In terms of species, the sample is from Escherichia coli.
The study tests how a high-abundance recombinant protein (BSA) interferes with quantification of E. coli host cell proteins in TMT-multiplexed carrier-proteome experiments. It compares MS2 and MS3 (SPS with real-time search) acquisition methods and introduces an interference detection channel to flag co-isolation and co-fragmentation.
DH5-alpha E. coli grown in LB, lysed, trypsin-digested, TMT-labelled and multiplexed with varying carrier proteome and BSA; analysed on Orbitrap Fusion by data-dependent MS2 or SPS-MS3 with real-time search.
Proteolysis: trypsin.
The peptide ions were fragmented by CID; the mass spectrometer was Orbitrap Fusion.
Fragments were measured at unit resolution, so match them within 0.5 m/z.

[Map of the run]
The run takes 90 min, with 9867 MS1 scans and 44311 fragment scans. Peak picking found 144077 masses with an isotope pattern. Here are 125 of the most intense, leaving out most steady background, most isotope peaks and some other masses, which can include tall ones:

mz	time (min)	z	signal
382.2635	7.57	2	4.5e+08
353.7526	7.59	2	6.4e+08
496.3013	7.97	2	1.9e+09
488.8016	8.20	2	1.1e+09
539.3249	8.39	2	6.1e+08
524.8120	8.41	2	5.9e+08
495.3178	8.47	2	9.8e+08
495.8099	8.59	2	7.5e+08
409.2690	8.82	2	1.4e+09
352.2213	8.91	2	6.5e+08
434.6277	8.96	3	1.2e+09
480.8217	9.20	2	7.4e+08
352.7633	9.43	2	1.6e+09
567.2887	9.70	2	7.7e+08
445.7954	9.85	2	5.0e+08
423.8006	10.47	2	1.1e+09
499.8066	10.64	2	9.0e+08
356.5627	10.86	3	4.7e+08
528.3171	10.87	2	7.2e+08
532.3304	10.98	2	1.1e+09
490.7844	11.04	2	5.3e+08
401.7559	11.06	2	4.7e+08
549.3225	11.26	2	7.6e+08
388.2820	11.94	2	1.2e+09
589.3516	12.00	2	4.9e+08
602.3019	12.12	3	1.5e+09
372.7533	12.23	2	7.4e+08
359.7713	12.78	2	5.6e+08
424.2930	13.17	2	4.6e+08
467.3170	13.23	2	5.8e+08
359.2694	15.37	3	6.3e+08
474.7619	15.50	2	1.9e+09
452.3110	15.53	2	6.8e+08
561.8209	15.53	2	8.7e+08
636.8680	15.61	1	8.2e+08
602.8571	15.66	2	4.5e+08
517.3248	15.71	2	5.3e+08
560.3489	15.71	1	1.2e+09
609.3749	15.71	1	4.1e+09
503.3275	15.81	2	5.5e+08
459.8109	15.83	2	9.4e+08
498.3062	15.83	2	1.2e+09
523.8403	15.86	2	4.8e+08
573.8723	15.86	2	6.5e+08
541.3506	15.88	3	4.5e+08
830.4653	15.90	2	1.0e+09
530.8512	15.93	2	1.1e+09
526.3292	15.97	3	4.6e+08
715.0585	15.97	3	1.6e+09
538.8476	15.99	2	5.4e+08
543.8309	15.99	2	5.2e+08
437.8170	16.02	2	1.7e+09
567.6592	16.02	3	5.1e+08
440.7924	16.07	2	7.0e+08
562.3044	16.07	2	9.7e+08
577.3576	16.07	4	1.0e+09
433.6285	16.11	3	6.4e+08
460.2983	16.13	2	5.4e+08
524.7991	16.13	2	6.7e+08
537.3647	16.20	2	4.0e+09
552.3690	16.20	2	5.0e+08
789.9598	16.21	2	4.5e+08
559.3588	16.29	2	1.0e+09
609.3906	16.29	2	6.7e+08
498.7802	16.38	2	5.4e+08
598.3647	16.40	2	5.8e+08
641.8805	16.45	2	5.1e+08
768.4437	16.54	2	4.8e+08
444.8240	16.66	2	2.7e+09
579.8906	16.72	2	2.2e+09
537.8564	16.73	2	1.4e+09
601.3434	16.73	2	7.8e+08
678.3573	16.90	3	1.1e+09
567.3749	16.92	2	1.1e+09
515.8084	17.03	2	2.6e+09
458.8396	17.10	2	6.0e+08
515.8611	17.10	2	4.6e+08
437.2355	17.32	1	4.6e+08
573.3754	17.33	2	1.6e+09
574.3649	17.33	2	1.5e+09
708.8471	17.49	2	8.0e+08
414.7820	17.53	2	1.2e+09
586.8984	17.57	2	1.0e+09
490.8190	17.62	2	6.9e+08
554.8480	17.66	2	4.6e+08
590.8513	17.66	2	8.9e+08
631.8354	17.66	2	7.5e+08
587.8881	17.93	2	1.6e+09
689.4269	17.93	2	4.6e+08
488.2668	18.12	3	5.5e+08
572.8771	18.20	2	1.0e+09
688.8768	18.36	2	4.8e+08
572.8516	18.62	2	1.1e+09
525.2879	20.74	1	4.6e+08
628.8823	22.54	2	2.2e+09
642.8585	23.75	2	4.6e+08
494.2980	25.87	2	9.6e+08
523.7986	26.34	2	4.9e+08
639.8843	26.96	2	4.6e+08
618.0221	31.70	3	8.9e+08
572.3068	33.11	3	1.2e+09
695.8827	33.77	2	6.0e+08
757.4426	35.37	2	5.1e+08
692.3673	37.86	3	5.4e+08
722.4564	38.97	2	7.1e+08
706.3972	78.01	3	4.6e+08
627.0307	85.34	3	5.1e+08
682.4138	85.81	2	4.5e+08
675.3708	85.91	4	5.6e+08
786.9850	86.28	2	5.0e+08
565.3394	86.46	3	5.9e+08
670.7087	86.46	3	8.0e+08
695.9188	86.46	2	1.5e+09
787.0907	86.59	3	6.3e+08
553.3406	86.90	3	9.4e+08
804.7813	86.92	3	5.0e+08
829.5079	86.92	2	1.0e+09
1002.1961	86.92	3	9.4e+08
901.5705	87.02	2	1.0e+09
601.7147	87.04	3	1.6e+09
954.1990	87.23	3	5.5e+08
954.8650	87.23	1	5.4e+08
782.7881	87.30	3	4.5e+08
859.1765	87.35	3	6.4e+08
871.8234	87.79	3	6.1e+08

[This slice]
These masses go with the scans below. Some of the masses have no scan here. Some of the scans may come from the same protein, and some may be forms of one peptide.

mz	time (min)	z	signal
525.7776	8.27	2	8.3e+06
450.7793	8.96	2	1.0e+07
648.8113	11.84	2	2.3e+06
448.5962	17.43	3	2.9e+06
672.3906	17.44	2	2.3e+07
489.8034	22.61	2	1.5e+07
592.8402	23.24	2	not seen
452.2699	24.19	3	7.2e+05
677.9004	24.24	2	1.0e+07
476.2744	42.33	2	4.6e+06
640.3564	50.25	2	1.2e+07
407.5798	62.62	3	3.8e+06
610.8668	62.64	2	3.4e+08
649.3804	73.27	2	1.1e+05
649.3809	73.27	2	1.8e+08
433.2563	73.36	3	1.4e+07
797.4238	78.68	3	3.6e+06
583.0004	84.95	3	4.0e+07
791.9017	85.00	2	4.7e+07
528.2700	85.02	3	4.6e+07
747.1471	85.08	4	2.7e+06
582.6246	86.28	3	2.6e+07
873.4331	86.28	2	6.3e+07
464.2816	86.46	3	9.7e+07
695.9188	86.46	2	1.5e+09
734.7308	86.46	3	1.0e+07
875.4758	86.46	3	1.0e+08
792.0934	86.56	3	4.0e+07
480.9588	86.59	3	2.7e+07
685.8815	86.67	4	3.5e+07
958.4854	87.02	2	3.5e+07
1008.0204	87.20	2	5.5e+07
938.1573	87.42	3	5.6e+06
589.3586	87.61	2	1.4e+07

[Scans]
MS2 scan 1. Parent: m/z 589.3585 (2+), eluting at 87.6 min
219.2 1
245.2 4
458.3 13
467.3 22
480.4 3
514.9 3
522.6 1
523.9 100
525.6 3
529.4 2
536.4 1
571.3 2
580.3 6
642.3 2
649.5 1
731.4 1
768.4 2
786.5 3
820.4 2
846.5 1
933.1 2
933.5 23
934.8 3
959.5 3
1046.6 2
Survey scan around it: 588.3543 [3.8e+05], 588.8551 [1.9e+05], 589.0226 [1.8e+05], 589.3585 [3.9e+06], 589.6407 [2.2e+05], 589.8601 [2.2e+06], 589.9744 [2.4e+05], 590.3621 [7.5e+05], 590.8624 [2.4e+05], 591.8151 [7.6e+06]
Matches:
#1 [TMT6plex]-AVEIGSFLL (99%)
Source protein: Tryptophanase (tnaA, P0A853)
Fragment matches: 933.5 (b7+), 580.3 (p-H2O++), 245.2 (y2+), 786.5 (b6+), 529.4 (b3+)

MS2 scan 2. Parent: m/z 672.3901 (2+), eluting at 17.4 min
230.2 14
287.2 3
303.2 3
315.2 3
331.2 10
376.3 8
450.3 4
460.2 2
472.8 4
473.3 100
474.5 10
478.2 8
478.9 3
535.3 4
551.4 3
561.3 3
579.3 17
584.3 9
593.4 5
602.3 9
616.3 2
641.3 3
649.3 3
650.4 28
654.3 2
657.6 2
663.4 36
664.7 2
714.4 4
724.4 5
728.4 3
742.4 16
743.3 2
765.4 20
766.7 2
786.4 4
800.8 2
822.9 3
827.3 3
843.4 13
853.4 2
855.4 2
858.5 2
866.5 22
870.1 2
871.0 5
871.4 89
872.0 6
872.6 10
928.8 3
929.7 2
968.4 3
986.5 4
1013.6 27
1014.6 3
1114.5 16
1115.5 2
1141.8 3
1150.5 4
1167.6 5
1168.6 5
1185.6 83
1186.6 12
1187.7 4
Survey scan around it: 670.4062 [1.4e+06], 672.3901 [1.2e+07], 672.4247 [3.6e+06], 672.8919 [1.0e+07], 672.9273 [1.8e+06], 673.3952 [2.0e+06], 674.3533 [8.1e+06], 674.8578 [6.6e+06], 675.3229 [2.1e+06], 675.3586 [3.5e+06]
Matches:
#1 [TMT6plex]-TFTYEPK[TMT6plex] (99%)
Source protein: Tryptophanase (tnaA, P0A853)
Fragment matches: 473.3 (y2+), 871.4 (b5+), 663.4 (p-H2O++), 1013.6 (y6+), 866.5 (y5+), 765.4 (y4+), 579.3 (b3+), 742.4 (b4+), 843.4 (a5+), 474.5 (y2+ iso1), 331.2 (b1+), 602.3 (y3+), 584.3 (y3-H2O+), 376.3 (y1+), 478.2 (b2+), 724.4 (b4-H2O+), 450.3 (a2+), 714.4 (a4+), 551.4 (a3+), 968.4 (b6+), 303.2 (a1+), 561.3 (b3-H2O+), 1014.6 (y6+ iso1), 853.4 (b5-H2O+), 460.2 (b2-H2O+), 743.3 (b4+ iso1)

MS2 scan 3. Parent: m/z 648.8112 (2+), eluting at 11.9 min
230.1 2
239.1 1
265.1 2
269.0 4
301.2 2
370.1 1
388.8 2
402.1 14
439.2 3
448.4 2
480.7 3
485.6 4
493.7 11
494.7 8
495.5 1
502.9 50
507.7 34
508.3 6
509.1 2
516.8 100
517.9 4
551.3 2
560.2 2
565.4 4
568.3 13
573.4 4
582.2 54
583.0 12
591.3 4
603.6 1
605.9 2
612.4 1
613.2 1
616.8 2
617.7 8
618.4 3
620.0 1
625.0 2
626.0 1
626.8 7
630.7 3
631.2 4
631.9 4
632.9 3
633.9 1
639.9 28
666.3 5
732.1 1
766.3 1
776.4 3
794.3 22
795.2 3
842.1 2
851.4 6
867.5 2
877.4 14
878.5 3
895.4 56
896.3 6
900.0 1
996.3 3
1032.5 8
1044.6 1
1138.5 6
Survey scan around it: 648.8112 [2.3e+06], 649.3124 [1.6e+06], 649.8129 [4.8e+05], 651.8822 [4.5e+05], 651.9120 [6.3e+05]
Matches:
#1 [TMT6plex]-ATYTQTHMD (99%)
Source protein: Tryptophanase (tnaA, P0A853)
Fragment matches: 516.8 (b7++), 895.4 (b6+ or y7+), 582.2 (b8++), 507.7 (b7-H2O++), 639.9 (p-H2O++), 794.3 (b5+), 877.4 (b6-H2O+), 402.1 (y3+ or b2+), 1032.5 (b7+), 666.3 (b4+), 631.2 (y5+), 565.4 (b3+), 776.4 (b5-H2O+), 795.2 (b5+ iso1), 996.3 (y8+), 867.5 (a6+)

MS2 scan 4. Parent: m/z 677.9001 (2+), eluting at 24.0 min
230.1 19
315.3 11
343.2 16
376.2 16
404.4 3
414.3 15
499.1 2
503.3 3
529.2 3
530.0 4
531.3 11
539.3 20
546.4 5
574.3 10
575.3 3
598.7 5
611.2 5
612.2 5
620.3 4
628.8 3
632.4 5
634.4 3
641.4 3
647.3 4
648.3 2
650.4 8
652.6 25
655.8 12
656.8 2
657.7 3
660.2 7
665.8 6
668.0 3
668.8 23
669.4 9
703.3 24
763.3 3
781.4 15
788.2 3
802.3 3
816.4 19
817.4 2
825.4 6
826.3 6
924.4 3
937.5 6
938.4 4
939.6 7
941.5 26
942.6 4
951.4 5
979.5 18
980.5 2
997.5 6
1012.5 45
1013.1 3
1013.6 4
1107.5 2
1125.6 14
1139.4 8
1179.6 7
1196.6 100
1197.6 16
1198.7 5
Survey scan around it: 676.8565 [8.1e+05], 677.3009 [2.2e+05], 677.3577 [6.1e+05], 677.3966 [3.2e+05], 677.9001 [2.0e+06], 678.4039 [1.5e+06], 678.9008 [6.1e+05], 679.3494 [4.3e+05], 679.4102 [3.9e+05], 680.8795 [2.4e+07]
Matches:
#1 [TMT6plex]-LAC[Carbamidomethyl]ELYK[TMT6plex] (99%)
Source protein: Tryptophanase (tnaA, P0A853)
Fragment matches: 1012.5 (y6+), 941.5 (y5+), 652.6 (y3+), 703.3 (b4+), 668.8 (p-H2O++), 539.3 (y2+), 816.4 (b5+), 979.5 (b6+), 343.2 (b1+), 376.2 (y1+), 781.4 (y4+), 414.3 (b2+), 315.3 (a1+), 574.3 (b3+), 546.4 (a3+), 942.6 (y5+ iso1), 763.3 (y4-H2O+), 575.3 (b3+ iso1), 634.4 (y3-H2O+), 924.4 (y5-NH3+), 980.5 (b6+ iso1), 817.4 (b5+ iso1)

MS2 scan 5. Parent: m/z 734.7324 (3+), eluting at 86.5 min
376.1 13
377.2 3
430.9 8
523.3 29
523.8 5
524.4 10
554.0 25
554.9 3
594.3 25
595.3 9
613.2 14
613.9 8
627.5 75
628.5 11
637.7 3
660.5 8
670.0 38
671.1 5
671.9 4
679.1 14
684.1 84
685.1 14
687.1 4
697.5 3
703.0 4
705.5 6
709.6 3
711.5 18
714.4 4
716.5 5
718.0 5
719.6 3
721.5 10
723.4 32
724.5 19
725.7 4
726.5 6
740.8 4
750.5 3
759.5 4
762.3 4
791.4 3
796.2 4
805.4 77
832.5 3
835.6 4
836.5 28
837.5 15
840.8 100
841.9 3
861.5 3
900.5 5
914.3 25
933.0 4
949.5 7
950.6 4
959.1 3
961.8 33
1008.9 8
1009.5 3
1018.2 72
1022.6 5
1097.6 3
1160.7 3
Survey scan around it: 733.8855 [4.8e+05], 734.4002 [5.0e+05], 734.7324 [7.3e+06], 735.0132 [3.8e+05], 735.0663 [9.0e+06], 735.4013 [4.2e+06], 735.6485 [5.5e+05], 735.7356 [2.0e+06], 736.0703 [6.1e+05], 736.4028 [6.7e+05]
Matches:
#1 [TMT6plex]-YTQTHMDFIIEAFK[TMT6plex] (99%)
Source protein: Tryptophanase (tnaA, P0A853)
Fragment matches: 840.8 (b12++), 684.1 (b9++), 805.4 (b11++), 627.5 (b8++), 723.4 (y4+ or b4+), 523.3 (y2+), 836.5 (y5+), 594.3 (y3+), 914.3 (b13++), 554.0 (b7++), 837.5 (y5+ iso1), 376.1 (y1+), 595.3 (y3+ iso1), 949.5 (y6+), 950.6 (y6+ iso1), 671.9 (y9++), 377.2 (y1+ iso1)

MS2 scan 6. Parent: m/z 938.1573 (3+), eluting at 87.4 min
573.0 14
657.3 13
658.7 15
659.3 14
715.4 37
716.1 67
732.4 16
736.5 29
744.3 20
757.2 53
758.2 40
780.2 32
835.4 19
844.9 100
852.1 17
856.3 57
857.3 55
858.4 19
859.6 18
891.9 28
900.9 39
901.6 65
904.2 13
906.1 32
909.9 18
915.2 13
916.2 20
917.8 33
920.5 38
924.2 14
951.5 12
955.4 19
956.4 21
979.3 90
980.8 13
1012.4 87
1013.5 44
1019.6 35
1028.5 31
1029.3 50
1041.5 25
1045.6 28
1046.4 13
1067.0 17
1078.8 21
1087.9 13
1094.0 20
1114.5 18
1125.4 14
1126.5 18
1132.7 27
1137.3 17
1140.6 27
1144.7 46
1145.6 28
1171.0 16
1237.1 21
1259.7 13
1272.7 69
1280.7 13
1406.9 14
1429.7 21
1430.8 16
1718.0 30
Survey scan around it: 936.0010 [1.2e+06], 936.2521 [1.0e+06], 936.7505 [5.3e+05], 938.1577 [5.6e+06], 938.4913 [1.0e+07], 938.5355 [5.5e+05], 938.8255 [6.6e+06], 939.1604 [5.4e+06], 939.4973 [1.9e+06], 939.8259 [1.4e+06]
Matches:
#1 [TMT6plex]-IAQVQYLVDGLEEIGVVC[Carbamidomethyl]QQAGGH (90%)
Source protein: Tryptophanase (tnaA, P0A853)
Fragment matches: 844.9 (b13++), 979.3 (b16++), 1012.4 (y10+), 856.3 (y8+), 757.2 (y7+), 1144.7 (b8+), 1013.5 (y10+ iso1), 900.9 (b14++), 920.5 (b15-H2O++), 1019.6 (b17-H2O++), 780.2 (b12++), 1028.5 (b17++), 1145.6 (b8+ iso1), 1045.6 (b7+), 1429.7 (b11+), 1237.1 (b20++), 955.4 (y9+), 1430.8 (b11+ iso1), 1125.4 (y11+), 1259.7 (b9+), 1046.4 (b7+ iso1)

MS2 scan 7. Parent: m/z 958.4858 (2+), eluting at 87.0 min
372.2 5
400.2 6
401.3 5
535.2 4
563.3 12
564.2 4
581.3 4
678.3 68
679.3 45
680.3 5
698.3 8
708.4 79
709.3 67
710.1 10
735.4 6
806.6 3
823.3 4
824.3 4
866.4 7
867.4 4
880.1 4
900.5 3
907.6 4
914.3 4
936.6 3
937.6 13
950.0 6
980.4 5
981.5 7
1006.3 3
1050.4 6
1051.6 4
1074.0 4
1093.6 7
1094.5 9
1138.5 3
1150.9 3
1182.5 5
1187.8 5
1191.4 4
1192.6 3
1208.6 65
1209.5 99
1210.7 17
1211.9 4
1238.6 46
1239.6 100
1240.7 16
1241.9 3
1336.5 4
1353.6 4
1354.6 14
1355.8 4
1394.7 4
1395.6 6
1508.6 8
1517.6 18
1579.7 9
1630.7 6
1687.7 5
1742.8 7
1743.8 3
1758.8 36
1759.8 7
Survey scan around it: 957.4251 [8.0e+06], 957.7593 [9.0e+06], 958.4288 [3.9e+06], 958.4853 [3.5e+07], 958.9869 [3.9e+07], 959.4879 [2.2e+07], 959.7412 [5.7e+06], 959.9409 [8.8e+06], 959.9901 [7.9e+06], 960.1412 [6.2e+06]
Matches:
#1 [TMT6plex]-GLYDGMNLDWLAYR (99%)
Source protein: Tryptophanase (tnaA, P0A853)
Fragment matches: 708.4 (y5+), 678.3 (b4+), 1208.6 (b9+), 1238.6 (y10+), 563.3 (b3+), 866.4 (b6+), 1093.6 (b8+), 400.2 (b2+), 1050.4 (y8+), 735.4 (b5+), 980.4 (b7+), 372.2 (a2+), 1353.6 (y11+), 823.3 (y6+), 564.2 (b3+ iso1), 867.4 (b6+ iso1), 1051.6 (y8+ iso1), 1394.7 (b10+), 936.6 (y7+)

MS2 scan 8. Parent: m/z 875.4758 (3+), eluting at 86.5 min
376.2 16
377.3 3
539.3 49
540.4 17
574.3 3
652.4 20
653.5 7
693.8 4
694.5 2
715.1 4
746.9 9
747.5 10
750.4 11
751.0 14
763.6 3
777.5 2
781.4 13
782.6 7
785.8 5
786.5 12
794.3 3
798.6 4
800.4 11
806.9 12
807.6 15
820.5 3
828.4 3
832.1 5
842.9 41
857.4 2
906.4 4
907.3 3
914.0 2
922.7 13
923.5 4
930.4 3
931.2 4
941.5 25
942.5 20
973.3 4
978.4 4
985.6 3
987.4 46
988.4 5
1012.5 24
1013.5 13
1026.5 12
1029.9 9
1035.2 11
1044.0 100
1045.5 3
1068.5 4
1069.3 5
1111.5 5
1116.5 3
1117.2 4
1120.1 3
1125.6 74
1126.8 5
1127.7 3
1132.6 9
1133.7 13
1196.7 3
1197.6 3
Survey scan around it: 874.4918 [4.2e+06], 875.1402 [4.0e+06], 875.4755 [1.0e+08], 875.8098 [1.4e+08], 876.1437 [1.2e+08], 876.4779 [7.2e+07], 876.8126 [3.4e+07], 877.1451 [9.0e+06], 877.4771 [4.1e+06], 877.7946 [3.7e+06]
Compared with scan 4, the neutral mass is about 1269.62 Da heavier. The peaks in common include that scan's y1+, y2+, y3+, y4+, y5+ and y6+.
Matches:
#1 LLPHIPADQFPAQALAC[Carbamidomethyl]ELYK[TMT6plex] (99%)
Source protein: Tryptophanase (tnaA, P0A853)
Fragment matches: 1044.0 (b19++), 1125.6 (y7+), 539.3 (y2+), 987.4 (b18++), 842.9 (b16++), 941.5 (y5+), 1012.5 (y6+), 652.4 (y3+), 540.4 (y2+ iso1), 376.2 (y1+), 781.4 (y4+), 1013.5 (y6+ iso1), 922.7 (b17++), 1026.5 (y16++), 806.9 (b15++), 800.4 (y19+++), 750.4 (b14++), 746.9 (y11++), 1132.6 (b10+), 653.5 (y3+ iso1), 782.6 (y4+ iso1), 1196.7 (y8+), 377.3 (y1+ iso1), 1197.6 (y8+ iso1), 820.5 (y12++), 985.6 (b9+), 574.3 (b5+), 857.4 (b8+)

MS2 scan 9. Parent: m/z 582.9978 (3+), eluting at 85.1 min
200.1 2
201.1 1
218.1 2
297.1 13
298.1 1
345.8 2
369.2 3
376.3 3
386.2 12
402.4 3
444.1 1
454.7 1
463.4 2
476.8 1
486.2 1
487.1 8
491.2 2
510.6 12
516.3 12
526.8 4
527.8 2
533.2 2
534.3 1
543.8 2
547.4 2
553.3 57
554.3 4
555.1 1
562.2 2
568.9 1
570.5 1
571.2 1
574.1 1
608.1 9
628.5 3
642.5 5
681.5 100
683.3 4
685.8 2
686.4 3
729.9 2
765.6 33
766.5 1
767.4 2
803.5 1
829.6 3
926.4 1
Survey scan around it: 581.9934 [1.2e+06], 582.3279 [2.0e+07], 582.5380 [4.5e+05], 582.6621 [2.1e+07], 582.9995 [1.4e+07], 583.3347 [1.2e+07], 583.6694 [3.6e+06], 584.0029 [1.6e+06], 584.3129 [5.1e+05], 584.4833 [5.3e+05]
Matches:
#1 [TMT6plex]-LLPHIPADQFPAQA (99%)
Source protein: Tryptophanase (tnaA, P0A853)
Fragment matches: 681.5 (b10++), 553.3 (b3+), 765.6 (b12++), 516.3 (y5-NH3+), 386.2 (y4+), 608.1 (b9++), 554.3 (b3+ iso1), 369.2 (y4-NH3+), 402.4 (b5++), 829.6 (b13++), 218.1 (y2+), 345.8 (b4++)

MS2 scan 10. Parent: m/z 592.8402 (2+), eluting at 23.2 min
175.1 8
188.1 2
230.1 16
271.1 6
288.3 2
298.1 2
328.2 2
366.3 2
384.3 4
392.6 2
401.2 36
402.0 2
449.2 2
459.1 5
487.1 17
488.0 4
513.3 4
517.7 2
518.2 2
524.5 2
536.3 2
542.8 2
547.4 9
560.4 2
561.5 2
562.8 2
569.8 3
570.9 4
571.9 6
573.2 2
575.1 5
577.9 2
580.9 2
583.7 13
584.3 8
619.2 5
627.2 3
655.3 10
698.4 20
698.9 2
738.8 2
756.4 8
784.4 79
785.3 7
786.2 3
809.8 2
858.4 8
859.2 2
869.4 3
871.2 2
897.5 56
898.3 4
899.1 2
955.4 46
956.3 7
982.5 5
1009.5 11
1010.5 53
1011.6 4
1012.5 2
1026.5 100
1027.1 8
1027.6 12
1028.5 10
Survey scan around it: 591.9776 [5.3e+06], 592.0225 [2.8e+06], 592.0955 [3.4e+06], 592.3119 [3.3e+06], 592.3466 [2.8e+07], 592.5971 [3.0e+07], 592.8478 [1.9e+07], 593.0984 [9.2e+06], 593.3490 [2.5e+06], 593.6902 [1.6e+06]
Matches:
#1 [TMT6plex]-PC[Carbamidomethyl]PAELLR (99%)
Source protein: Tryptophanase (tnaA, P0A853)
Fragment matches: 784.4 (b5+), 897.5 (b6+), 1010.5 (b7+), 401.2 (y3+), 698.4 (y6+), 487.1 (b2+), 583.7 (p-H2O++), 655.3 (b4+), 858.4 (y7+), 584.3 (b3+), 756.4 (a5+), 175.1 (y1+), 785.3 (b5+ iso1), 271.1 (y2-NH3+), 982.5 (a7+), 1011.6 (b7+ iso1), 898.3 (b6+ iso1), 384.3 (y3-NH3+), 513.3 (y4-NH3+), 488.0 (b2+ iso1), 859.2 (y7+ iso1), 288.3 (y2+)

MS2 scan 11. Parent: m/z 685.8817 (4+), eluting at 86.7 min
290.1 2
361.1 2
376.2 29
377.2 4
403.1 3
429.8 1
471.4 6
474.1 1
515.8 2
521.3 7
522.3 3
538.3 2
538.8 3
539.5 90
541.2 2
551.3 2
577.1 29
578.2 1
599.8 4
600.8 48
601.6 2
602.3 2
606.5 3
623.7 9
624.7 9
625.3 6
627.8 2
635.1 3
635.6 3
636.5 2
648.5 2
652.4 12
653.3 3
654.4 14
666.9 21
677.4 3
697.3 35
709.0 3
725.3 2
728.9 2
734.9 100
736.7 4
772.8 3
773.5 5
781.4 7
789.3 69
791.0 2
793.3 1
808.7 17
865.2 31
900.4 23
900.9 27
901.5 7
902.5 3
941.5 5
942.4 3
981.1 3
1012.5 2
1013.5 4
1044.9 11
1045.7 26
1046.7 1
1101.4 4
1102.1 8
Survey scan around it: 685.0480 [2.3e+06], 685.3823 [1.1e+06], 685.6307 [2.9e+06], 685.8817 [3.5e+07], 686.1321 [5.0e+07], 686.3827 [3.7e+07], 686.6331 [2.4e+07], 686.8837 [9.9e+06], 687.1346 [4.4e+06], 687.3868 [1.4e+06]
Against scan 8, this peptide measures about 116.09 Da heavier. The peaks in common include scan 8's y1+, y3+, y4+, y5+ and y6+. Shifted by that mass, divided by the ion's charge: scan 8's b14++ to 808.7 (b13++ here), b15++ to 865.2 (b14++ here), b16++ to 900.9 (b15++ here), b18++ to 1044.9 (b17++ here).
Matches:
#1 [TMT6plex]-LPHIPADQFPAQALAC[Carbamidomethyl]ELYK[TMT6plex] (99%)
Source protein: Tryptophanase (tnaA, P0A853)
Fragment matches: 865.2 (b14++), 376.2 (y1+), 900.9 (b15++), 808.7 (b13++), 652.4 (y3+), 1044.9 (b17++), 781.4 (y4+), 521.3 (y2-H2O+), 471.4 (y5++), 941.5 (y5+), 377.2 (y1+ iso1), 942.4 (y5+ iso1), 653.3 (y3+ iso1), 772.8 (b12++), 709.0 (b11++), 1012.5 (y6+)

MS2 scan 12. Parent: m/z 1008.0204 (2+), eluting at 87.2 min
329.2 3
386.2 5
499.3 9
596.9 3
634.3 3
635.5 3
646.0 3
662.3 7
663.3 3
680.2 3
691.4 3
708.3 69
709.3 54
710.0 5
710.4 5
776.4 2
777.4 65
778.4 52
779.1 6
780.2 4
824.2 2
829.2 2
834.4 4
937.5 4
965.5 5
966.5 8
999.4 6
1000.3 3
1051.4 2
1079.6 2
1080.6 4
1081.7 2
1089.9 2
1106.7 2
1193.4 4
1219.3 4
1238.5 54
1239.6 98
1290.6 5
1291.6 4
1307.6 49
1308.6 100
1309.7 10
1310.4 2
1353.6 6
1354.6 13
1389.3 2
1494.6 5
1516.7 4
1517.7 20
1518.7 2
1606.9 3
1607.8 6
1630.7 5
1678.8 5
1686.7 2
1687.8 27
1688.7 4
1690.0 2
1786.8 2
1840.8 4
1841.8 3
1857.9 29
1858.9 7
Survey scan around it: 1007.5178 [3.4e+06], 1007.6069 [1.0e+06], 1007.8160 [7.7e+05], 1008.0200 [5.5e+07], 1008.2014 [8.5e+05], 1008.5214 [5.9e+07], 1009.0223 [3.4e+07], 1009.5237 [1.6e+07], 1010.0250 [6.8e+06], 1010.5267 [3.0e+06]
Against scan 7, this peptide measures about 99.07 Da heavier. Recurring here: that scan's y5+, y10+ and y11+. Moved by the same mass: that scan's b2+ to 499.3 (b3+ here), b3+ to 662.3 (b4+ here), b4+ to 777.4 (b5+ here), b5+ to 834.4 (b6+ here), b6+ to 965.5 (b7+ here).
Matches:
#1 [TMT6plex]-VGLYDGMNLDWLAYR (99%)
Source protein: Tryptophanase (tnaA, P0A853)
Fragment matches: 708.3 (y5+), 777.4 (b5+), 1238.5 (y10+), 1307.6 (b10+), 499.3 (b3+), 662.3 (b4+), 1353.6 (y11+), 386.2 (b2+), 965.5 (b7+), 1290.6 (b10-NH3+), 1291.6 (b10-NH3+ iso1), 834.4 (b6+), 1516.7 (y12+), 937.5 (a7+), 1840.8 (b14+), 329.2 (b1+), 663.3 (b4+ iso1), 1841.8 (b14+ iso1), 634.3 (a4+), 691.4 (y5-NH3+), 1079.6 (b8+), 1686.7 (y14+)

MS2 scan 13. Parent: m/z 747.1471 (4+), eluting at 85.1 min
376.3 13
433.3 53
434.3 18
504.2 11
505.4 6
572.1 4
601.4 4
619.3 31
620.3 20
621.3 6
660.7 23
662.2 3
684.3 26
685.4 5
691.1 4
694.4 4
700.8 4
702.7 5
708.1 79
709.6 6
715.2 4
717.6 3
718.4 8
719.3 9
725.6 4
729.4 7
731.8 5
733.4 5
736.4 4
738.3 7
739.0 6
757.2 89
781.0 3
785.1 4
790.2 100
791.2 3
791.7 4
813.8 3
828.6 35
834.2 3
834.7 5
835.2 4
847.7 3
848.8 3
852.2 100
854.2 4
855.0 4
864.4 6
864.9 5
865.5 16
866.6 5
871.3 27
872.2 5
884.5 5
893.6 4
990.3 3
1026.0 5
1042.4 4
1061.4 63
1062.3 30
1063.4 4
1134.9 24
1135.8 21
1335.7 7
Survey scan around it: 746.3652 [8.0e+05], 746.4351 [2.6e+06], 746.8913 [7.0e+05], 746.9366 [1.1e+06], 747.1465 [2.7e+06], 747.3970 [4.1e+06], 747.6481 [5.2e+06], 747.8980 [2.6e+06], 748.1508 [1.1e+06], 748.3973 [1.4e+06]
Matches:
#1 [TMT6plex]-VDGLEEIGVVC[Carbamidomethyl]QQAGGHAAFVDAGK[TMT6plex] (99%)
Source protein: Tryptophanase (tnaA, P0A853)
Fragment matches: 1061.4 (b19++), 433.3 (y2+), 828.6 (b13++), 619.3 (y4+), 1134.9 (b20++), 434.3 (y2+ iso1), 865.5 (y6+), 376.3 (y1+), 504.2 (y3+), 718.4 (y5+), 729.4 (y13++), 866.6 (y6+ iso1), 1042.4 (b8+)

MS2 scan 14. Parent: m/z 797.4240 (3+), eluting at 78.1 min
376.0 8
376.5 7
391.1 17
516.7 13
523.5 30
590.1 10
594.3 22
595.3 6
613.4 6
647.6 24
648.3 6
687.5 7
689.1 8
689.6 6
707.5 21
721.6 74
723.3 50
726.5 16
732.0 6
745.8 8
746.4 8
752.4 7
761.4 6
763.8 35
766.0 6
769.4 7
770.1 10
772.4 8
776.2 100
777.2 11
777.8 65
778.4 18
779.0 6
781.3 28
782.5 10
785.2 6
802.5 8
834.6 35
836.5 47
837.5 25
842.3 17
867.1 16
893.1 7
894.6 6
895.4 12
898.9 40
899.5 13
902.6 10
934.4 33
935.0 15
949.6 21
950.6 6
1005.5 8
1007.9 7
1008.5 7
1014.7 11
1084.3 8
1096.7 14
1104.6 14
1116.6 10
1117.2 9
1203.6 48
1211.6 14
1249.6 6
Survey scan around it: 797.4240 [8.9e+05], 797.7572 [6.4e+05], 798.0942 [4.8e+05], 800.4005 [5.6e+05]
Compared with scan 5, this peptide measures about 188.07 Da heavier. Shared peaks include scan 5's y2+, y3+, y5+ and y6+. Shifted by that mass, divided by the ion's charge: that scan's b7++ to 647.6 (b9++ here), b8++ to 721.6 (b10++ here), b9++ to 777.8 (b11++ here), b12++ to 934.4 (b14++ here), b13++ to 1007.9 (b15++ here).
Matches:
#1 [TMT6plex]-ATYTQTHM[Oxidation]DFIIEAFK[TMT6plex] (99%)
Source protein: Tryptophanase (tnaA, P0A853)
Fragment matches: 721.6 (b10++), 777.8 (b11++), 723.3 (y4+), 836.5 (y5+), 898.9 (b13++), 834.6 (b12++), 934.4 (b14++), 523.5 (y2+), 837.5 (y5+ iso1), 647.6 (b9++), 594.3 (y3+), 949.6 (y6+), 1096.7 (y7+), 1211.6 (y8+), 516.7 (b7++), 895.4 (b6+), 590.1 (b8++), 1007.9 (b15++), 595.3 (y3+ iso1), 950.6 (y6+ iso1)

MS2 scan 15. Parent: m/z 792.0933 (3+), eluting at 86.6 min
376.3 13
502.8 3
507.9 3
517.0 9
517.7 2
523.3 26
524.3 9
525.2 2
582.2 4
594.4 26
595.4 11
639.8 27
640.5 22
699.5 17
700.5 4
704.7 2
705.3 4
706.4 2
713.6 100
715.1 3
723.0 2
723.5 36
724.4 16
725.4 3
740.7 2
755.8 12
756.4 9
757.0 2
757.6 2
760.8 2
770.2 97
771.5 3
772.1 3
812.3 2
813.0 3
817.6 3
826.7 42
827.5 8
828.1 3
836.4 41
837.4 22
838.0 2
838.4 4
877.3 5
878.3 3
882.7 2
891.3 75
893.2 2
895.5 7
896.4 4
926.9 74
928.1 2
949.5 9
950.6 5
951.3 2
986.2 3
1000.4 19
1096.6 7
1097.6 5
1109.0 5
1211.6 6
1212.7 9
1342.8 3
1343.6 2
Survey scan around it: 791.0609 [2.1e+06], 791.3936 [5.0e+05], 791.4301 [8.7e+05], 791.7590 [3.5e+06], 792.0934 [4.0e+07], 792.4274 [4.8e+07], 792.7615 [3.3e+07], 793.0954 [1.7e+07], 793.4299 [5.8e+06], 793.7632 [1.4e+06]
Relative to scan 14, the neutral mass is about 15.99 Da lighter. Recurring here: scan 14's b7++, y2+, y3+, y4+, y5+, y6+, y7+ and y8+. Moved by the same mass, divided by the ion's charge: scan 14's b8++ to 582.2, b9++ to 639.8, b10++ to 713.6, b11++ to 770.2, b12++ to 826.7.
Matches:
#1 [TMT6plex]-ATYTQTHMDFIIEAFK[TMT6plex] (99%)
Source protein: Tryptophanase (tnaA, P0A853)
Fragment matches: 713.6 (b10++), 770.2 (b11++), 891.3 (b13++), 926.9 (b14++), 826.7 (b12++), 836.4 (y5+), 723.5 (y4+), 639.8 (b9++), 523.3 (y2+), 594.4 (y3+), 837.4 (y5+ iso1), 1000.4 (b15++), 724.4 (y4+ iso1), 376.3 (y1+), 595.4 (y3+ iso1), 517.0 (b7++), 949.5 (y6+), 524.3 (y2+ iso1), 1096.6 (y7+), 895.5 (b6+), 1211.6 (y8+), 950.6 (y6+ iso1), 1097.6 (y7+ iso1), 877.3 (b6-H2O+), 582.2 (b8++), 1342.8 (y9+)

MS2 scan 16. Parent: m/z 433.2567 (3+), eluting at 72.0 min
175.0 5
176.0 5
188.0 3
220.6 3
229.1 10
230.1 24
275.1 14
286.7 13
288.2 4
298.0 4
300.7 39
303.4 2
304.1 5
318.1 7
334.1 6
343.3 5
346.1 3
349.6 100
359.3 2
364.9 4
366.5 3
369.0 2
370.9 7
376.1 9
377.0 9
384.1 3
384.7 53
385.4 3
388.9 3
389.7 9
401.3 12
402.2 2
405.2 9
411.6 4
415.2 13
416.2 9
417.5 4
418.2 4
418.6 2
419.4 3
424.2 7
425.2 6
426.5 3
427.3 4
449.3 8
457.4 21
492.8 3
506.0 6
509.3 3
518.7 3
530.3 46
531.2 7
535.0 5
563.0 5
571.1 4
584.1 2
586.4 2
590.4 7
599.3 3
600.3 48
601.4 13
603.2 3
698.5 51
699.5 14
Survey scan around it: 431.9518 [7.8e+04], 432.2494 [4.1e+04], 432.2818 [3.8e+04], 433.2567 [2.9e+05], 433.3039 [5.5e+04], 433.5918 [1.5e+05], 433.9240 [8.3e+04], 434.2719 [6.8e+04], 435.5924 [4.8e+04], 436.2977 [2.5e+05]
Against scan 10, the neutral mass is about 113.08 Da heavier. The peaks in common include that scan's y2+, y3+ and y6+. Shifted by that mass: scan 10's b2+ to 600.3 (b3+ here).
Matches:
#1 [TMT6plex]-LPC[Carbamidomethyl]PAELLR (99%)
Source protein: Tryptophanase (tnaA, P0A853)
Fragment matches: 349.6 (y6++ or b4++), 384.7 (b5++), 698.5 (y6+), 600.3 (b3+), 530.3 (y4+), 300.7 (b3++ or y5++), 699.5 (y6+ iso1), 401.3 (y3+), 531.2 (y4+ iso1), 343.3 (b1+), 288.2 (y2+), 402.2 (y3+ iso1)

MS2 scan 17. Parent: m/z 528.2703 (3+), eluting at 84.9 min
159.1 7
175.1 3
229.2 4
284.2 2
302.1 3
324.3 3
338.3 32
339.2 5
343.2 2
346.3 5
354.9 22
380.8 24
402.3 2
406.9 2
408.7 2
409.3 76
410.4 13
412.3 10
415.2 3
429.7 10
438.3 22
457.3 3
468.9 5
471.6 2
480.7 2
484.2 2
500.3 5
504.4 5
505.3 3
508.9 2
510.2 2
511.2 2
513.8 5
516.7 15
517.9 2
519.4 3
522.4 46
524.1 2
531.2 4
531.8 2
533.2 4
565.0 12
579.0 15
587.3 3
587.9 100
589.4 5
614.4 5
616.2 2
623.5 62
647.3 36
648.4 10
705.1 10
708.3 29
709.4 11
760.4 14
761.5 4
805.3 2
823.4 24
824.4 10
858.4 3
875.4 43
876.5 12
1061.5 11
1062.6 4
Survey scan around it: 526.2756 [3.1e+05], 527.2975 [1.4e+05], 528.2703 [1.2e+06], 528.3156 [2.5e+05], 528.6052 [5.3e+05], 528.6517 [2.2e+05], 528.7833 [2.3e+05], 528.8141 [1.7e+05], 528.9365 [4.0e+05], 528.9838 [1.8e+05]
Relative to scan 7, this peptide measures about 333.17 Da lighter. Recurring here: that scan's y5+ and y6+. Moved by the same mass: that scan's b5+ to 402.3 (b2+ here), b6+ to 533.2 (b3+ here), b7+ to 647.3 (b4+ here), b8+ to 760.4 (b5+ here), b9+ to 875.4 (b6+ here).
Matches:
#1 [TMT6plex]-DGMNLDWLAYR (99%)
Source protein: Tryptophanase (tnaA, P0A853)
Fragment matches: 587.9 (b8++), 409.3 (y3+), 623.5 (b9++), 875.4 (b6+), 647.3 (b4+), 338.3 (y2+), 708.3 (y5+), 823.4 (y6+), 380.8 (b5++), 438.3 (b6++), 354.9 (y5++), 516.7 (y8-H2O++), 579.0 (b8-H2O++), 760.4 (b5+), 410.4 (y3+ iso1), 876.5 (b6+ iso1), 1061.5 (b7+), 709.4 (y5+ iso1), 824.4 (y6+ iso1), 412.3 (y6++), 705.1 (b10++), 648.4 (b4+ iso1), 159.1 (Imm-W), 468.9 (y7++), 614.4 (b9-H2O++), 533.2 (b3+), 1062.6 (b7+ iso1), 761.5 (b5+ iso1), 531.2 (b7++), 175.1 (y1+), 858.4 (b6-NH3+), 402.3 (b2+), 805.3 (y6-H2O+)

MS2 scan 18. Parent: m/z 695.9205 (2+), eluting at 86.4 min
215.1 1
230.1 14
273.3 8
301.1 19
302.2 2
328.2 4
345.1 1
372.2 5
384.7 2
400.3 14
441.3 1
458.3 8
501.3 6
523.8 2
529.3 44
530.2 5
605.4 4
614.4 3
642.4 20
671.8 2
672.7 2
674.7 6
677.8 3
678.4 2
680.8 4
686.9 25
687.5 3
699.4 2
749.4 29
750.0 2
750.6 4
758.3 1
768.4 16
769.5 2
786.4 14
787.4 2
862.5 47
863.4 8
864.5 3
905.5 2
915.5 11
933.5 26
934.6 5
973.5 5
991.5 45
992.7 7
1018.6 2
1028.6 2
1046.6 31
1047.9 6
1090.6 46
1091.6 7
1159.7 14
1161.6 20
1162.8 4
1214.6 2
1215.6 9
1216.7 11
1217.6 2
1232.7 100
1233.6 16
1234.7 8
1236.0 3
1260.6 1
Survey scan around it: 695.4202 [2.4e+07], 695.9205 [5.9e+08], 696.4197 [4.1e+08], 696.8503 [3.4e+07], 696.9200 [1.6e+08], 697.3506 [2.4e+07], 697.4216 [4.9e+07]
Compared with scan 1, this peptide measures about 213.12 Da heavier. Shared peaks include that scan's b3+, b6+ and b7+. Shifted by that mass: scan 1's y2+ to 458.3 (y4+ here).
Matches:
#1 [TMT6plex]-AVEIGSFLLGR (99%)
Source protein: Tryptophanase (tnaA, P0A853)
Fragment matches: 862.5 (y8+), 1090.6 (y10+), 991.5 (y9+), 529.3 (b3+), 1046.6 (b8+), 749.4 (y7+), 933.5 (b7+), 686.9 (p-H2O++), 642.4 (b4+), 301.1 (b1+), 768.4 (b6-H2O+), 786.4 (b6+), 400.3 (b2+), 1159.7 (b9+), 1216.7 (b10+), 915.5 (b7-H2O+), 458.3 (y4+), 273.3 (a1+), 863.4 (y8+ iso1), 1091.6 (y10+ iso1), 501.3 (a3+), 934.6 (b7+ iso1), 530.2 (b3+ iso1), 372.2 (a2+), 973.5 (y9-H2O+), 328.2 (y3-NH3+), 605.4 (y5+), 614.4 (a4+), 769.5 (b6-H2O+ iso1), 905.5 (a7+), 1217.6 (b10+ iso1), 787.4 (b6+ iso1), 1028.6 (b8-H2O+), 699.4 (b5+)

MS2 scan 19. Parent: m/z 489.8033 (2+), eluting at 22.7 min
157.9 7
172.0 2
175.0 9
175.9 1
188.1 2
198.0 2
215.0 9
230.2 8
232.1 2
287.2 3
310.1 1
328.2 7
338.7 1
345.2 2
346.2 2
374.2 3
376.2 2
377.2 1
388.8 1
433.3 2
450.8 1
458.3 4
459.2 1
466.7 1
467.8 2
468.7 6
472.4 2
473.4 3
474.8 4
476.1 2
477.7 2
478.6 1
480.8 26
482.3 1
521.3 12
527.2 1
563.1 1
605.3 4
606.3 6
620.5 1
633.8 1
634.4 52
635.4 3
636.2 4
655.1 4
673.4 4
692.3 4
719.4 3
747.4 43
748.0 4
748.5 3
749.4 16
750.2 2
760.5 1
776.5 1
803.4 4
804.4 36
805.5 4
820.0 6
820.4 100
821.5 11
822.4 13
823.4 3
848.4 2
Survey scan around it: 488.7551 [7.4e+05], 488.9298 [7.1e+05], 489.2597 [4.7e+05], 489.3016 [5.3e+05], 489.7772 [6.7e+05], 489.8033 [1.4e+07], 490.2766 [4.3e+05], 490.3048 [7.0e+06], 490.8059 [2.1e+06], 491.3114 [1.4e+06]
Relative to scan 18, the neutral mass is about 412.23 Da lighter. The peaks in common include scan 18's y4+ and y5+. Moved by the same mass: scan 18's b5+ to 287.2 (b1+ here), b6+ to 374.2 (b2+ here), b7+ to 521.3 (b3+ here), b8+ to 634.4 (b4+ here), b9+ to 747.4 (b5+ here).
Matches:
#1 [TMT6plex]-GSFLLGR (99%)
Source protein: Tryptophanase (tnaA, P0A853)
Fragment matches: 634.4 (b4+), 747.4 (b5+), 804.4 (b6+), 480.8 (p-H2O++), 521.3 (b3+), 175.0 (y1+), 215.0 (y2-NH3+), 230.2 (y4++), 328.2 (y3-NH3+), 605.3 (y5+), 692.3 (y6+), 805.5 (b6+ iso1), 458.3 (y4+), 635.4 (b4+ iso1), 374.2 (b2+), 287.2 (b1+), 719.4 (a5+), 232.1 (y2+), 459.2 (y4+ iso1)

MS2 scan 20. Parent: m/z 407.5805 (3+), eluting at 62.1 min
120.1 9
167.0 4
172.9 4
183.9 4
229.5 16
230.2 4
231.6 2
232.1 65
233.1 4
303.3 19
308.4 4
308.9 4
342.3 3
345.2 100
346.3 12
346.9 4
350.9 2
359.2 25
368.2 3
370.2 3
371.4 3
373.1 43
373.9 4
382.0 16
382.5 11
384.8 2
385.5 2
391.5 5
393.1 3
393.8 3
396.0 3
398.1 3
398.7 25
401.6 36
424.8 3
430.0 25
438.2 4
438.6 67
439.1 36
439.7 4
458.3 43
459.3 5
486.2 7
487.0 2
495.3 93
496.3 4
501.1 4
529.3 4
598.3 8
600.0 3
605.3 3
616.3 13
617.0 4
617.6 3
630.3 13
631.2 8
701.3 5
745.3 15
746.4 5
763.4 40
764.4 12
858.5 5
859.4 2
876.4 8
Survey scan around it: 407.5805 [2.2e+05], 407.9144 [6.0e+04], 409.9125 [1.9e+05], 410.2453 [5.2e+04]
Against scan 18, the neutral mass is about 170.11 Da lighter. Recurring here: scan 18's y4+ and y5+. Shifted by that mass: that scan's b3+ to 359.2 (b1+ here), b5+ to 529.3 (b3+ here), b6+ to 616.3 (b4+ here), b7+ to 763.4 (b5+ here), b8+ to 876.4 (b6+ here).
Matches:
#1 [TMT6plex]-EIGSFLLGR (99%)
Source protein: Tryptophanase (tnaA, P0A853)
Fragment matches: 345.2 (y3+), 495.3 (b7++), 438.6 (b6++), 232.1 (y2+), 373.1 (b5-H2O++), 458.3 (y4+), 763.4 (b5+), 401.6 (p-H2O+++), 430.0 (b6-H2O++), 359.2 (b1+), 303.3 (y5++), 229.5 (y4++), 382.0 (b5++), 745.3 (b5-H2O+), 616.3 (b4+), 764.4 (b5+ iso1), 120.1 (Imm-F), 876.4 (b6+), 598.3 (b4-H2O+), 858.5 (b6-H2O+), 459.3 (y4+ iso1), 746.4 (b5-H2O+ iso1), 529.3 (b3+), 605.3 (y5+), 859.4 (b6-H2O+ iso1)

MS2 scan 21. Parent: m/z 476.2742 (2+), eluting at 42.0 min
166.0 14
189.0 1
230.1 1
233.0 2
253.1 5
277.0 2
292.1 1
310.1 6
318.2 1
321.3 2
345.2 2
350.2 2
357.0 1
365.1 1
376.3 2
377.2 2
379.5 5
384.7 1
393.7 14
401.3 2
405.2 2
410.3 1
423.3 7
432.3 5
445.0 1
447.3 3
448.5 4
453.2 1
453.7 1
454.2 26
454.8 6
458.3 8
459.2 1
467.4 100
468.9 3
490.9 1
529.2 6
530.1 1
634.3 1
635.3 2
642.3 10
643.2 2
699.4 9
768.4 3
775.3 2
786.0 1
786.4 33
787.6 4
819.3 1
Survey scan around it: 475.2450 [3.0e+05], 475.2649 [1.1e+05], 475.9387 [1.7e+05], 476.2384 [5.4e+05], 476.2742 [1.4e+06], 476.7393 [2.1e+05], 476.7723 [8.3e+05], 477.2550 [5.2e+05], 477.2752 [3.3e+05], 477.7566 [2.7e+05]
Relative to scan 18, the neutral mass is about 439.29 Da lighter. The peaks in common include that scan's b3+, b4+, b5+ and b6+. Shifted by that mass: that scan's y5+ to 166.0 (y1+ here), y7+ to 310.1 (y3+ here), y8+ to 423.3 (y4+ here).
Matches:
#1 [TMT6plex]-AVEIGSF (95%)
Source protein: Tryptophanase (tnaA, P0A853)
Fragment matches: 467.4 (p-H2O++), 786.4 (b6+), 166.0 (y1+), 642.3 (b4+), 699.4 (b5+), 423.3 (y4+), 310.1 (y3+), 529.2 (b3+), 253.1 (y2+), 787.6 (b6+ iso1), 768.4 (b6-H2O+), 405.2 (y4-H2O+), 643.2 (b4+ iso1), 530.1 (b3+ iso1)

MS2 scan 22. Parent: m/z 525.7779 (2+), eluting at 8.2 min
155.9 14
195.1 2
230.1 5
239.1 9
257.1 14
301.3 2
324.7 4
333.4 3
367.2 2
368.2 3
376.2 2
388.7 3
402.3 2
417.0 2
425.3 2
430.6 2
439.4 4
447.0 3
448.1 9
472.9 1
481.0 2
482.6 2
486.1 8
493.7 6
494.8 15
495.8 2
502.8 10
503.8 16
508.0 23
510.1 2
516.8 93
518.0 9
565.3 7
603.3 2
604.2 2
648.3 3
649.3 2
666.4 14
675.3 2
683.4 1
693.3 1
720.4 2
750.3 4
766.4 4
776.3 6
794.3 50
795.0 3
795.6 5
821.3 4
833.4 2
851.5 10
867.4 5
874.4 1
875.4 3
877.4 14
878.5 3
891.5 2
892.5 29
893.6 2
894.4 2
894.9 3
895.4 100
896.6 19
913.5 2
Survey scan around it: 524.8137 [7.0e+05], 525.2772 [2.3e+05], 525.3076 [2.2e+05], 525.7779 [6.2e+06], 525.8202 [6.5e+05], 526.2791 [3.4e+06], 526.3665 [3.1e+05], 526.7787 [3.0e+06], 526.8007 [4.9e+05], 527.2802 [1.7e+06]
Compared with scan 3, this peptide measures about 246.07 Da lighter. Shared peaks include that scan's b3+, b4+ and b5+. Shifted by that mass: scan 3's y8+ to 750.3 (y6+ here).
Matches:
#1 [TMT6plex]-ATYTQTH (99%)
Source protein: Tryptophanase (tnaA, P0A853)
Fragment matches: 895.4 (b6+), 516.8 (p-H2O++), 794.3 (b5+), 896.6 (b6+ iso1), 257.1 (y2+), 155.9 (y1+), 666.4 (b4+), 877.4 (b6-H2O+), 239.1 (y2-H2O+), 565.3 (b3+), 776.3 (b5-H2O+), 867.4 (a6+), 766.4 (a5+), 750.3 (y6+), 648.3 (b4-H2O+), 368.2 (y3-NH3+), 402.3 (b2+), 301.3 (b1+)

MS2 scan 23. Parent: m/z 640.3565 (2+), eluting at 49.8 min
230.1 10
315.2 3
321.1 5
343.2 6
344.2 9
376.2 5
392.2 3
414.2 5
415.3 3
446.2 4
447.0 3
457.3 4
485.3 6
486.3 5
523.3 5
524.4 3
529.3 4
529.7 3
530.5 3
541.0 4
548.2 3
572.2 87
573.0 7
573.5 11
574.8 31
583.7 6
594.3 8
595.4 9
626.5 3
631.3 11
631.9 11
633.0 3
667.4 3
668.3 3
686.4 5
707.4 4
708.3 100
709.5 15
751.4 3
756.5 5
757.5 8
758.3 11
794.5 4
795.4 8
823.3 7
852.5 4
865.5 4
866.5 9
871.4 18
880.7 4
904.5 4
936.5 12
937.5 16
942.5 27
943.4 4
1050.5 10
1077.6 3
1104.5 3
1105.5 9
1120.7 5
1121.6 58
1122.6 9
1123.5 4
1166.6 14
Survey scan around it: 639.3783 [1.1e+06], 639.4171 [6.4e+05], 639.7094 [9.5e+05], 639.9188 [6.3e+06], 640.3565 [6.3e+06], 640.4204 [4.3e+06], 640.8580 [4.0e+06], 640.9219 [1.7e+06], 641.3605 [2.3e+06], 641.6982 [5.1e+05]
Compared with scan 17, the neutral mass is about 303.09 Da lighter. Recurring here: scan 17's y5+ and y6+. Moved by the same mass: that scan's b4+ to 344.2 (b1+ here), b5+ to 457.3 (b2+ here), b6+ to 572.2 (b3+ here), b7+ to 758.3 (b4+ here).
Matches:
#1 [TMT6plex]-NLDWLAYR (99%)
Source protein: Tryptophanase (tnaA, P0A853)
Fragment matches: 708.3 (y5+), 572.2 (b3+), 942.5 (b6+), 871.4 (b5+), 936.5 (y7+), 631.3 (p-H2O++), 758.3 (b4+), 1105.5 (b7+), 344.2 (b1+), 823.3 (y6+), 321.1 (y2-NH3+), 457.3 (b2+), 943.4 (b6+ iso1), 392.2 (y3-NH3+)

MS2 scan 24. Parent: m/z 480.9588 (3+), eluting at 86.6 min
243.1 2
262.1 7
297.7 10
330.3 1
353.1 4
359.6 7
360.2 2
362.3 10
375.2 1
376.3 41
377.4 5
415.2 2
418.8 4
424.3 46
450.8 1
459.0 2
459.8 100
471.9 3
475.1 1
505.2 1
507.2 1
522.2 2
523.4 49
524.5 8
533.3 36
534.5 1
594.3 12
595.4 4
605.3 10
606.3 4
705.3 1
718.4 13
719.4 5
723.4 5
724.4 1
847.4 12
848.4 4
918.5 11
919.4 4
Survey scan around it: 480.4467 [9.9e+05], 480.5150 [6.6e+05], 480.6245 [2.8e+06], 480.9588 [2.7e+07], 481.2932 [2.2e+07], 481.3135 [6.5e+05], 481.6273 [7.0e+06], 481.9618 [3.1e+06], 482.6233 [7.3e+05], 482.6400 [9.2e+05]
Against scan 5, the neutral mass is about 761.32 Da lighter. Recurring here: that scan's y1+, y2+ and y3+. Moved by the same mass, divided by the ion's charge: scan 5's b11++ to 424.3 (b5++ here), b12++ to 459.8 (b6++ here), b13++ to 533.3 (b7++ here).
Matches:
#1 [TMT6plex]-DFIIEAFK[TMT6plex] (99%)
Source protein: Tryptophanase (tnaA, P0A853)
Fragment matches: 459.8 (b6++), 523.4 (y2+), 424.3 (b5++), 376.3 (y1+), 533.3 (b7++), 718.4 (b4+), 594.3 (y3+), 847.4 (b5+), 918.5 (b6+), 362.3 (y4++), 297.7 (y3++), 605.3 (b3+), 524.5 (y2+ iso1), 262.1 (y2++), 359.6 (b4++), 719.4 (b4+ iso1), 723.4 (y4+), 377.4 (y1+ iso1), 919.4 (b6+ iso1), 595.4 (y3+ iso1), 848.4 (b5+ iso1), 606.3 (b3+ iso1), 418.8 (y5++), 724.4 (y4+ iso1)

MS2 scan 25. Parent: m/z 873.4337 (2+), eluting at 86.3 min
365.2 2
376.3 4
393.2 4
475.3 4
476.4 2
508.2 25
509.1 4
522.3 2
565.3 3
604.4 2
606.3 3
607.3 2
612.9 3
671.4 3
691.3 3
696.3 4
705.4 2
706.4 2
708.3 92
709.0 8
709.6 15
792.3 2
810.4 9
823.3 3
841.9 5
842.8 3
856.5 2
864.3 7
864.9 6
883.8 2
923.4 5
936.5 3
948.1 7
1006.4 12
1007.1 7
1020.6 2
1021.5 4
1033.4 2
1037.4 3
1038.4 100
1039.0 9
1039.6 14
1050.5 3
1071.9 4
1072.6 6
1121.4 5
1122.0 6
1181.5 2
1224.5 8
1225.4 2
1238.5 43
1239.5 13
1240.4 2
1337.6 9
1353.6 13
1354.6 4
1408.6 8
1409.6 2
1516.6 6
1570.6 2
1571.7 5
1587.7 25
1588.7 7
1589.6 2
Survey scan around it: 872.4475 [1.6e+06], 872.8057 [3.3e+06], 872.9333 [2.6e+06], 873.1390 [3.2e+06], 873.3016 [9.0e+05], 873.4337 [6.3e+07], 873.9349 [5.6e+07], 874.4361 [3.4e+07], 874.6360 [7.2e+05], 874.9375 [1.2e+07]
Relative to scan 17, this peptide measures about 163.06 Da heavier. The peaks in common include that scan's y5+ and y6+. Moved by the same mass: scan 17's b2+ to 565.3 (b3+ here), b3+ to 696.3 (b4+ here), b4+ to 810.4 (b5+ here), b5+ to 923.4 (b6+ here), b6+ to 1038.4 (b7+ here).
Matches:
#1 [TMT6plex]-YDGMNLDWLAYR (99%)
Source protein: Tryptophanase (tnaA, P0A853)
Fragment matches: 1038.4 (b7+), 708.3 (y5+), 1238.5 (y10+), 508.2 (b2+), 1239.5 (y10+ iso1), 1353.6 (y11+), 1337.6 (b9+), 810.4 (b5+), 1224.5 (b8+), 1408.6 (b10+), 864.3 (p-H2O++), 1571.7 (b11+), 923.4 (b6+), 696.3 (b4+), 393.2 (b1+), 1021.5 (b7-NH3+), 1354.6 (y11+ iso1), 509.1 (b2+ iso1), 1050.5 (y8+), 823.3 (y6+), 565.3 (b3+), 936.5 (y7+), 691.3 (y5-NH3+), 792.3 (b5-H2O+), 365.2 (a1+), 1181.5 (y9+), 522.3 (y4+), 1225.4 (b8+ iso1), 1033.4 (y8-NH3+), 1409.6 (b10+ iso1)

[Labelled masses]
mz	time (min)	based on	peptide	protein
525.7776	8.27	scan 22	[TMT6plex]-ATYTQTH	tnaA
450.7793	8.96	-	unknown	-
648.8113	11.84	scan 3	[TMT6plex]-ATYTQTHMD	tnaA
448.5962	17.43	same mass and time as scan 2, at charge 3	[TMT6plex]-TFTYEPK[TMT6plex]	tnaA
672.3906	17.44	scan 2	[TMT6plex]-TFTYEPK[TMT6plex]	tnaA
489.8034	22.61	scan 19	[TMT6plex]-GSFLLGR	tnaA
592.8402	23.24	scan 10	[TMT6plex]-PC[Carbamidomethyl]PAELLR	tnaA
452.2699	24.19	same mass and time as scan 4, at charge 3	[TMT6plex]-LAC[Carbamidomethyl]ELYK[TMT6plex]	tnaA
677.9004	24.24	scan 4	[TMT6plex]-LAC[Carbamidomethyl]ELYK[TMT6plex]	tnaA
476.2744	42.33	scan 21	[TMT6plex]-AVEIGSF	tnaA
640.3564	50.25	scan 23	[TMT6plex]-NLDWLAYR	tnaA
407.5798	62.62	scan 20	[TMT6plex]-EIGSFLLGR	tnaA
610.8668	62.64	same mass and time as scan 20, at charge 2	[TMT6plex]-EIGSFLLGR	tnaA
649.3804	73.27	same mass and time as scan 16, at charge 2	[TMT6plex]-LPC[Carbamidomethyl]PAELLR	tnaA
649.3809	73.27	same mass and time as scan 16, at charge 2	[TMT6plex]-LPC[Carbamidomethyl]PAELLR	tnaA
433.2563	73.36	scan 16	[TMT6plex]-LPC[Carbamidomethyl]PAELLR	tnaA
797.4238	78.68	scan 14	[TMT6plex]-ATYTQTHM[Oxidation]DFIIEAFK[TMT6plex]	tnaA
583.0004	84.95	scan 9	[TMT6plex]-LLPHIPADQFPAQA	tnaA
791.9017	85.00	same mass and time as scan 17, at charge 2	[TMT6plex]-DGMNLDWLAYR	tnaA
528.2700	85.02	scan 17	[TMT6plex]-DGMNLDWLAYR	tnaA
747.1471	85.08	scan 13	[TMT6plex]-VDGLEEIGVVC[Carbamidomethyl]QQAGGHAAFVDAGK[TMT6plex]	tnaA
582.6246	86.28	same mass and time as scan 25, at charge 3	[TMT6plex]-YDGMNLDWLAYR	tnaA
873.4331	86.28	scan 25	[TMT6plex]-YDGMNLDWLAYR	tnaA
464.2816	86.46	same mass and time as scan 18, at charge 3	[TMT6plex]-AVEIGSFLLGR	tnaA
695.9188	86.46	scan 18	[TMT6plex]-AVEIGSFLLGR	tnaA
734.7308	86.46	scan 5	[TMT6plex]-YTQTHMDFIIEAFK[TMT6plex]	tnaA
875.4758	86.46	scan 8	LLPHIPADQFPAQALAC[Carbamidomethyl]ELYK[TMT6plex]	tnaA
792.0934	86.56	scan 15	[TMT6plex]-ATYTQTHMDFIIEAFK[TMT6plex]	tnaA
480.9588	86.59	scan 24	[TMT6plex]-DFIIEAFK[TMT6plex]	tnaA
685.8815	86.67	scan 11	[TMT6plex]-LPHIPADQFPAQALAC[Carbamidomethyl]ELYK[TMT6plex]	tnaA
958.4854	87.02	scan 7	[TMT6plex]-GLYDGMNLDWLAYR	tnaA
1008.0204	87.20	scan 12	[TMT6plex]-VGLYDGMNLDWLAYR	tnaA
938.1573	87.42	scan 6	[TMT6plex]-IAQVQYLVDGLEEIGVVC[Carbamidomethyl]QQAGGH	tnaA
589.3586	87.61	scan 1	[TMT6plex]-AVEIGSFLL	tnaA

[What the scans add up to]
- Scans 1, 2, 3, 4, 5, 6, 7, 8, 9, 10, 11, 12, 13, 14, 15, 16, 17, 18, 19, 20, 21, 22, 23, 24 and 25: 24 peptides of Tryptophanase (tnaA, P0A853). These scans cover residues 320-387, 393-403, 411-419, 425-440 and 453-459 of its 471 residues.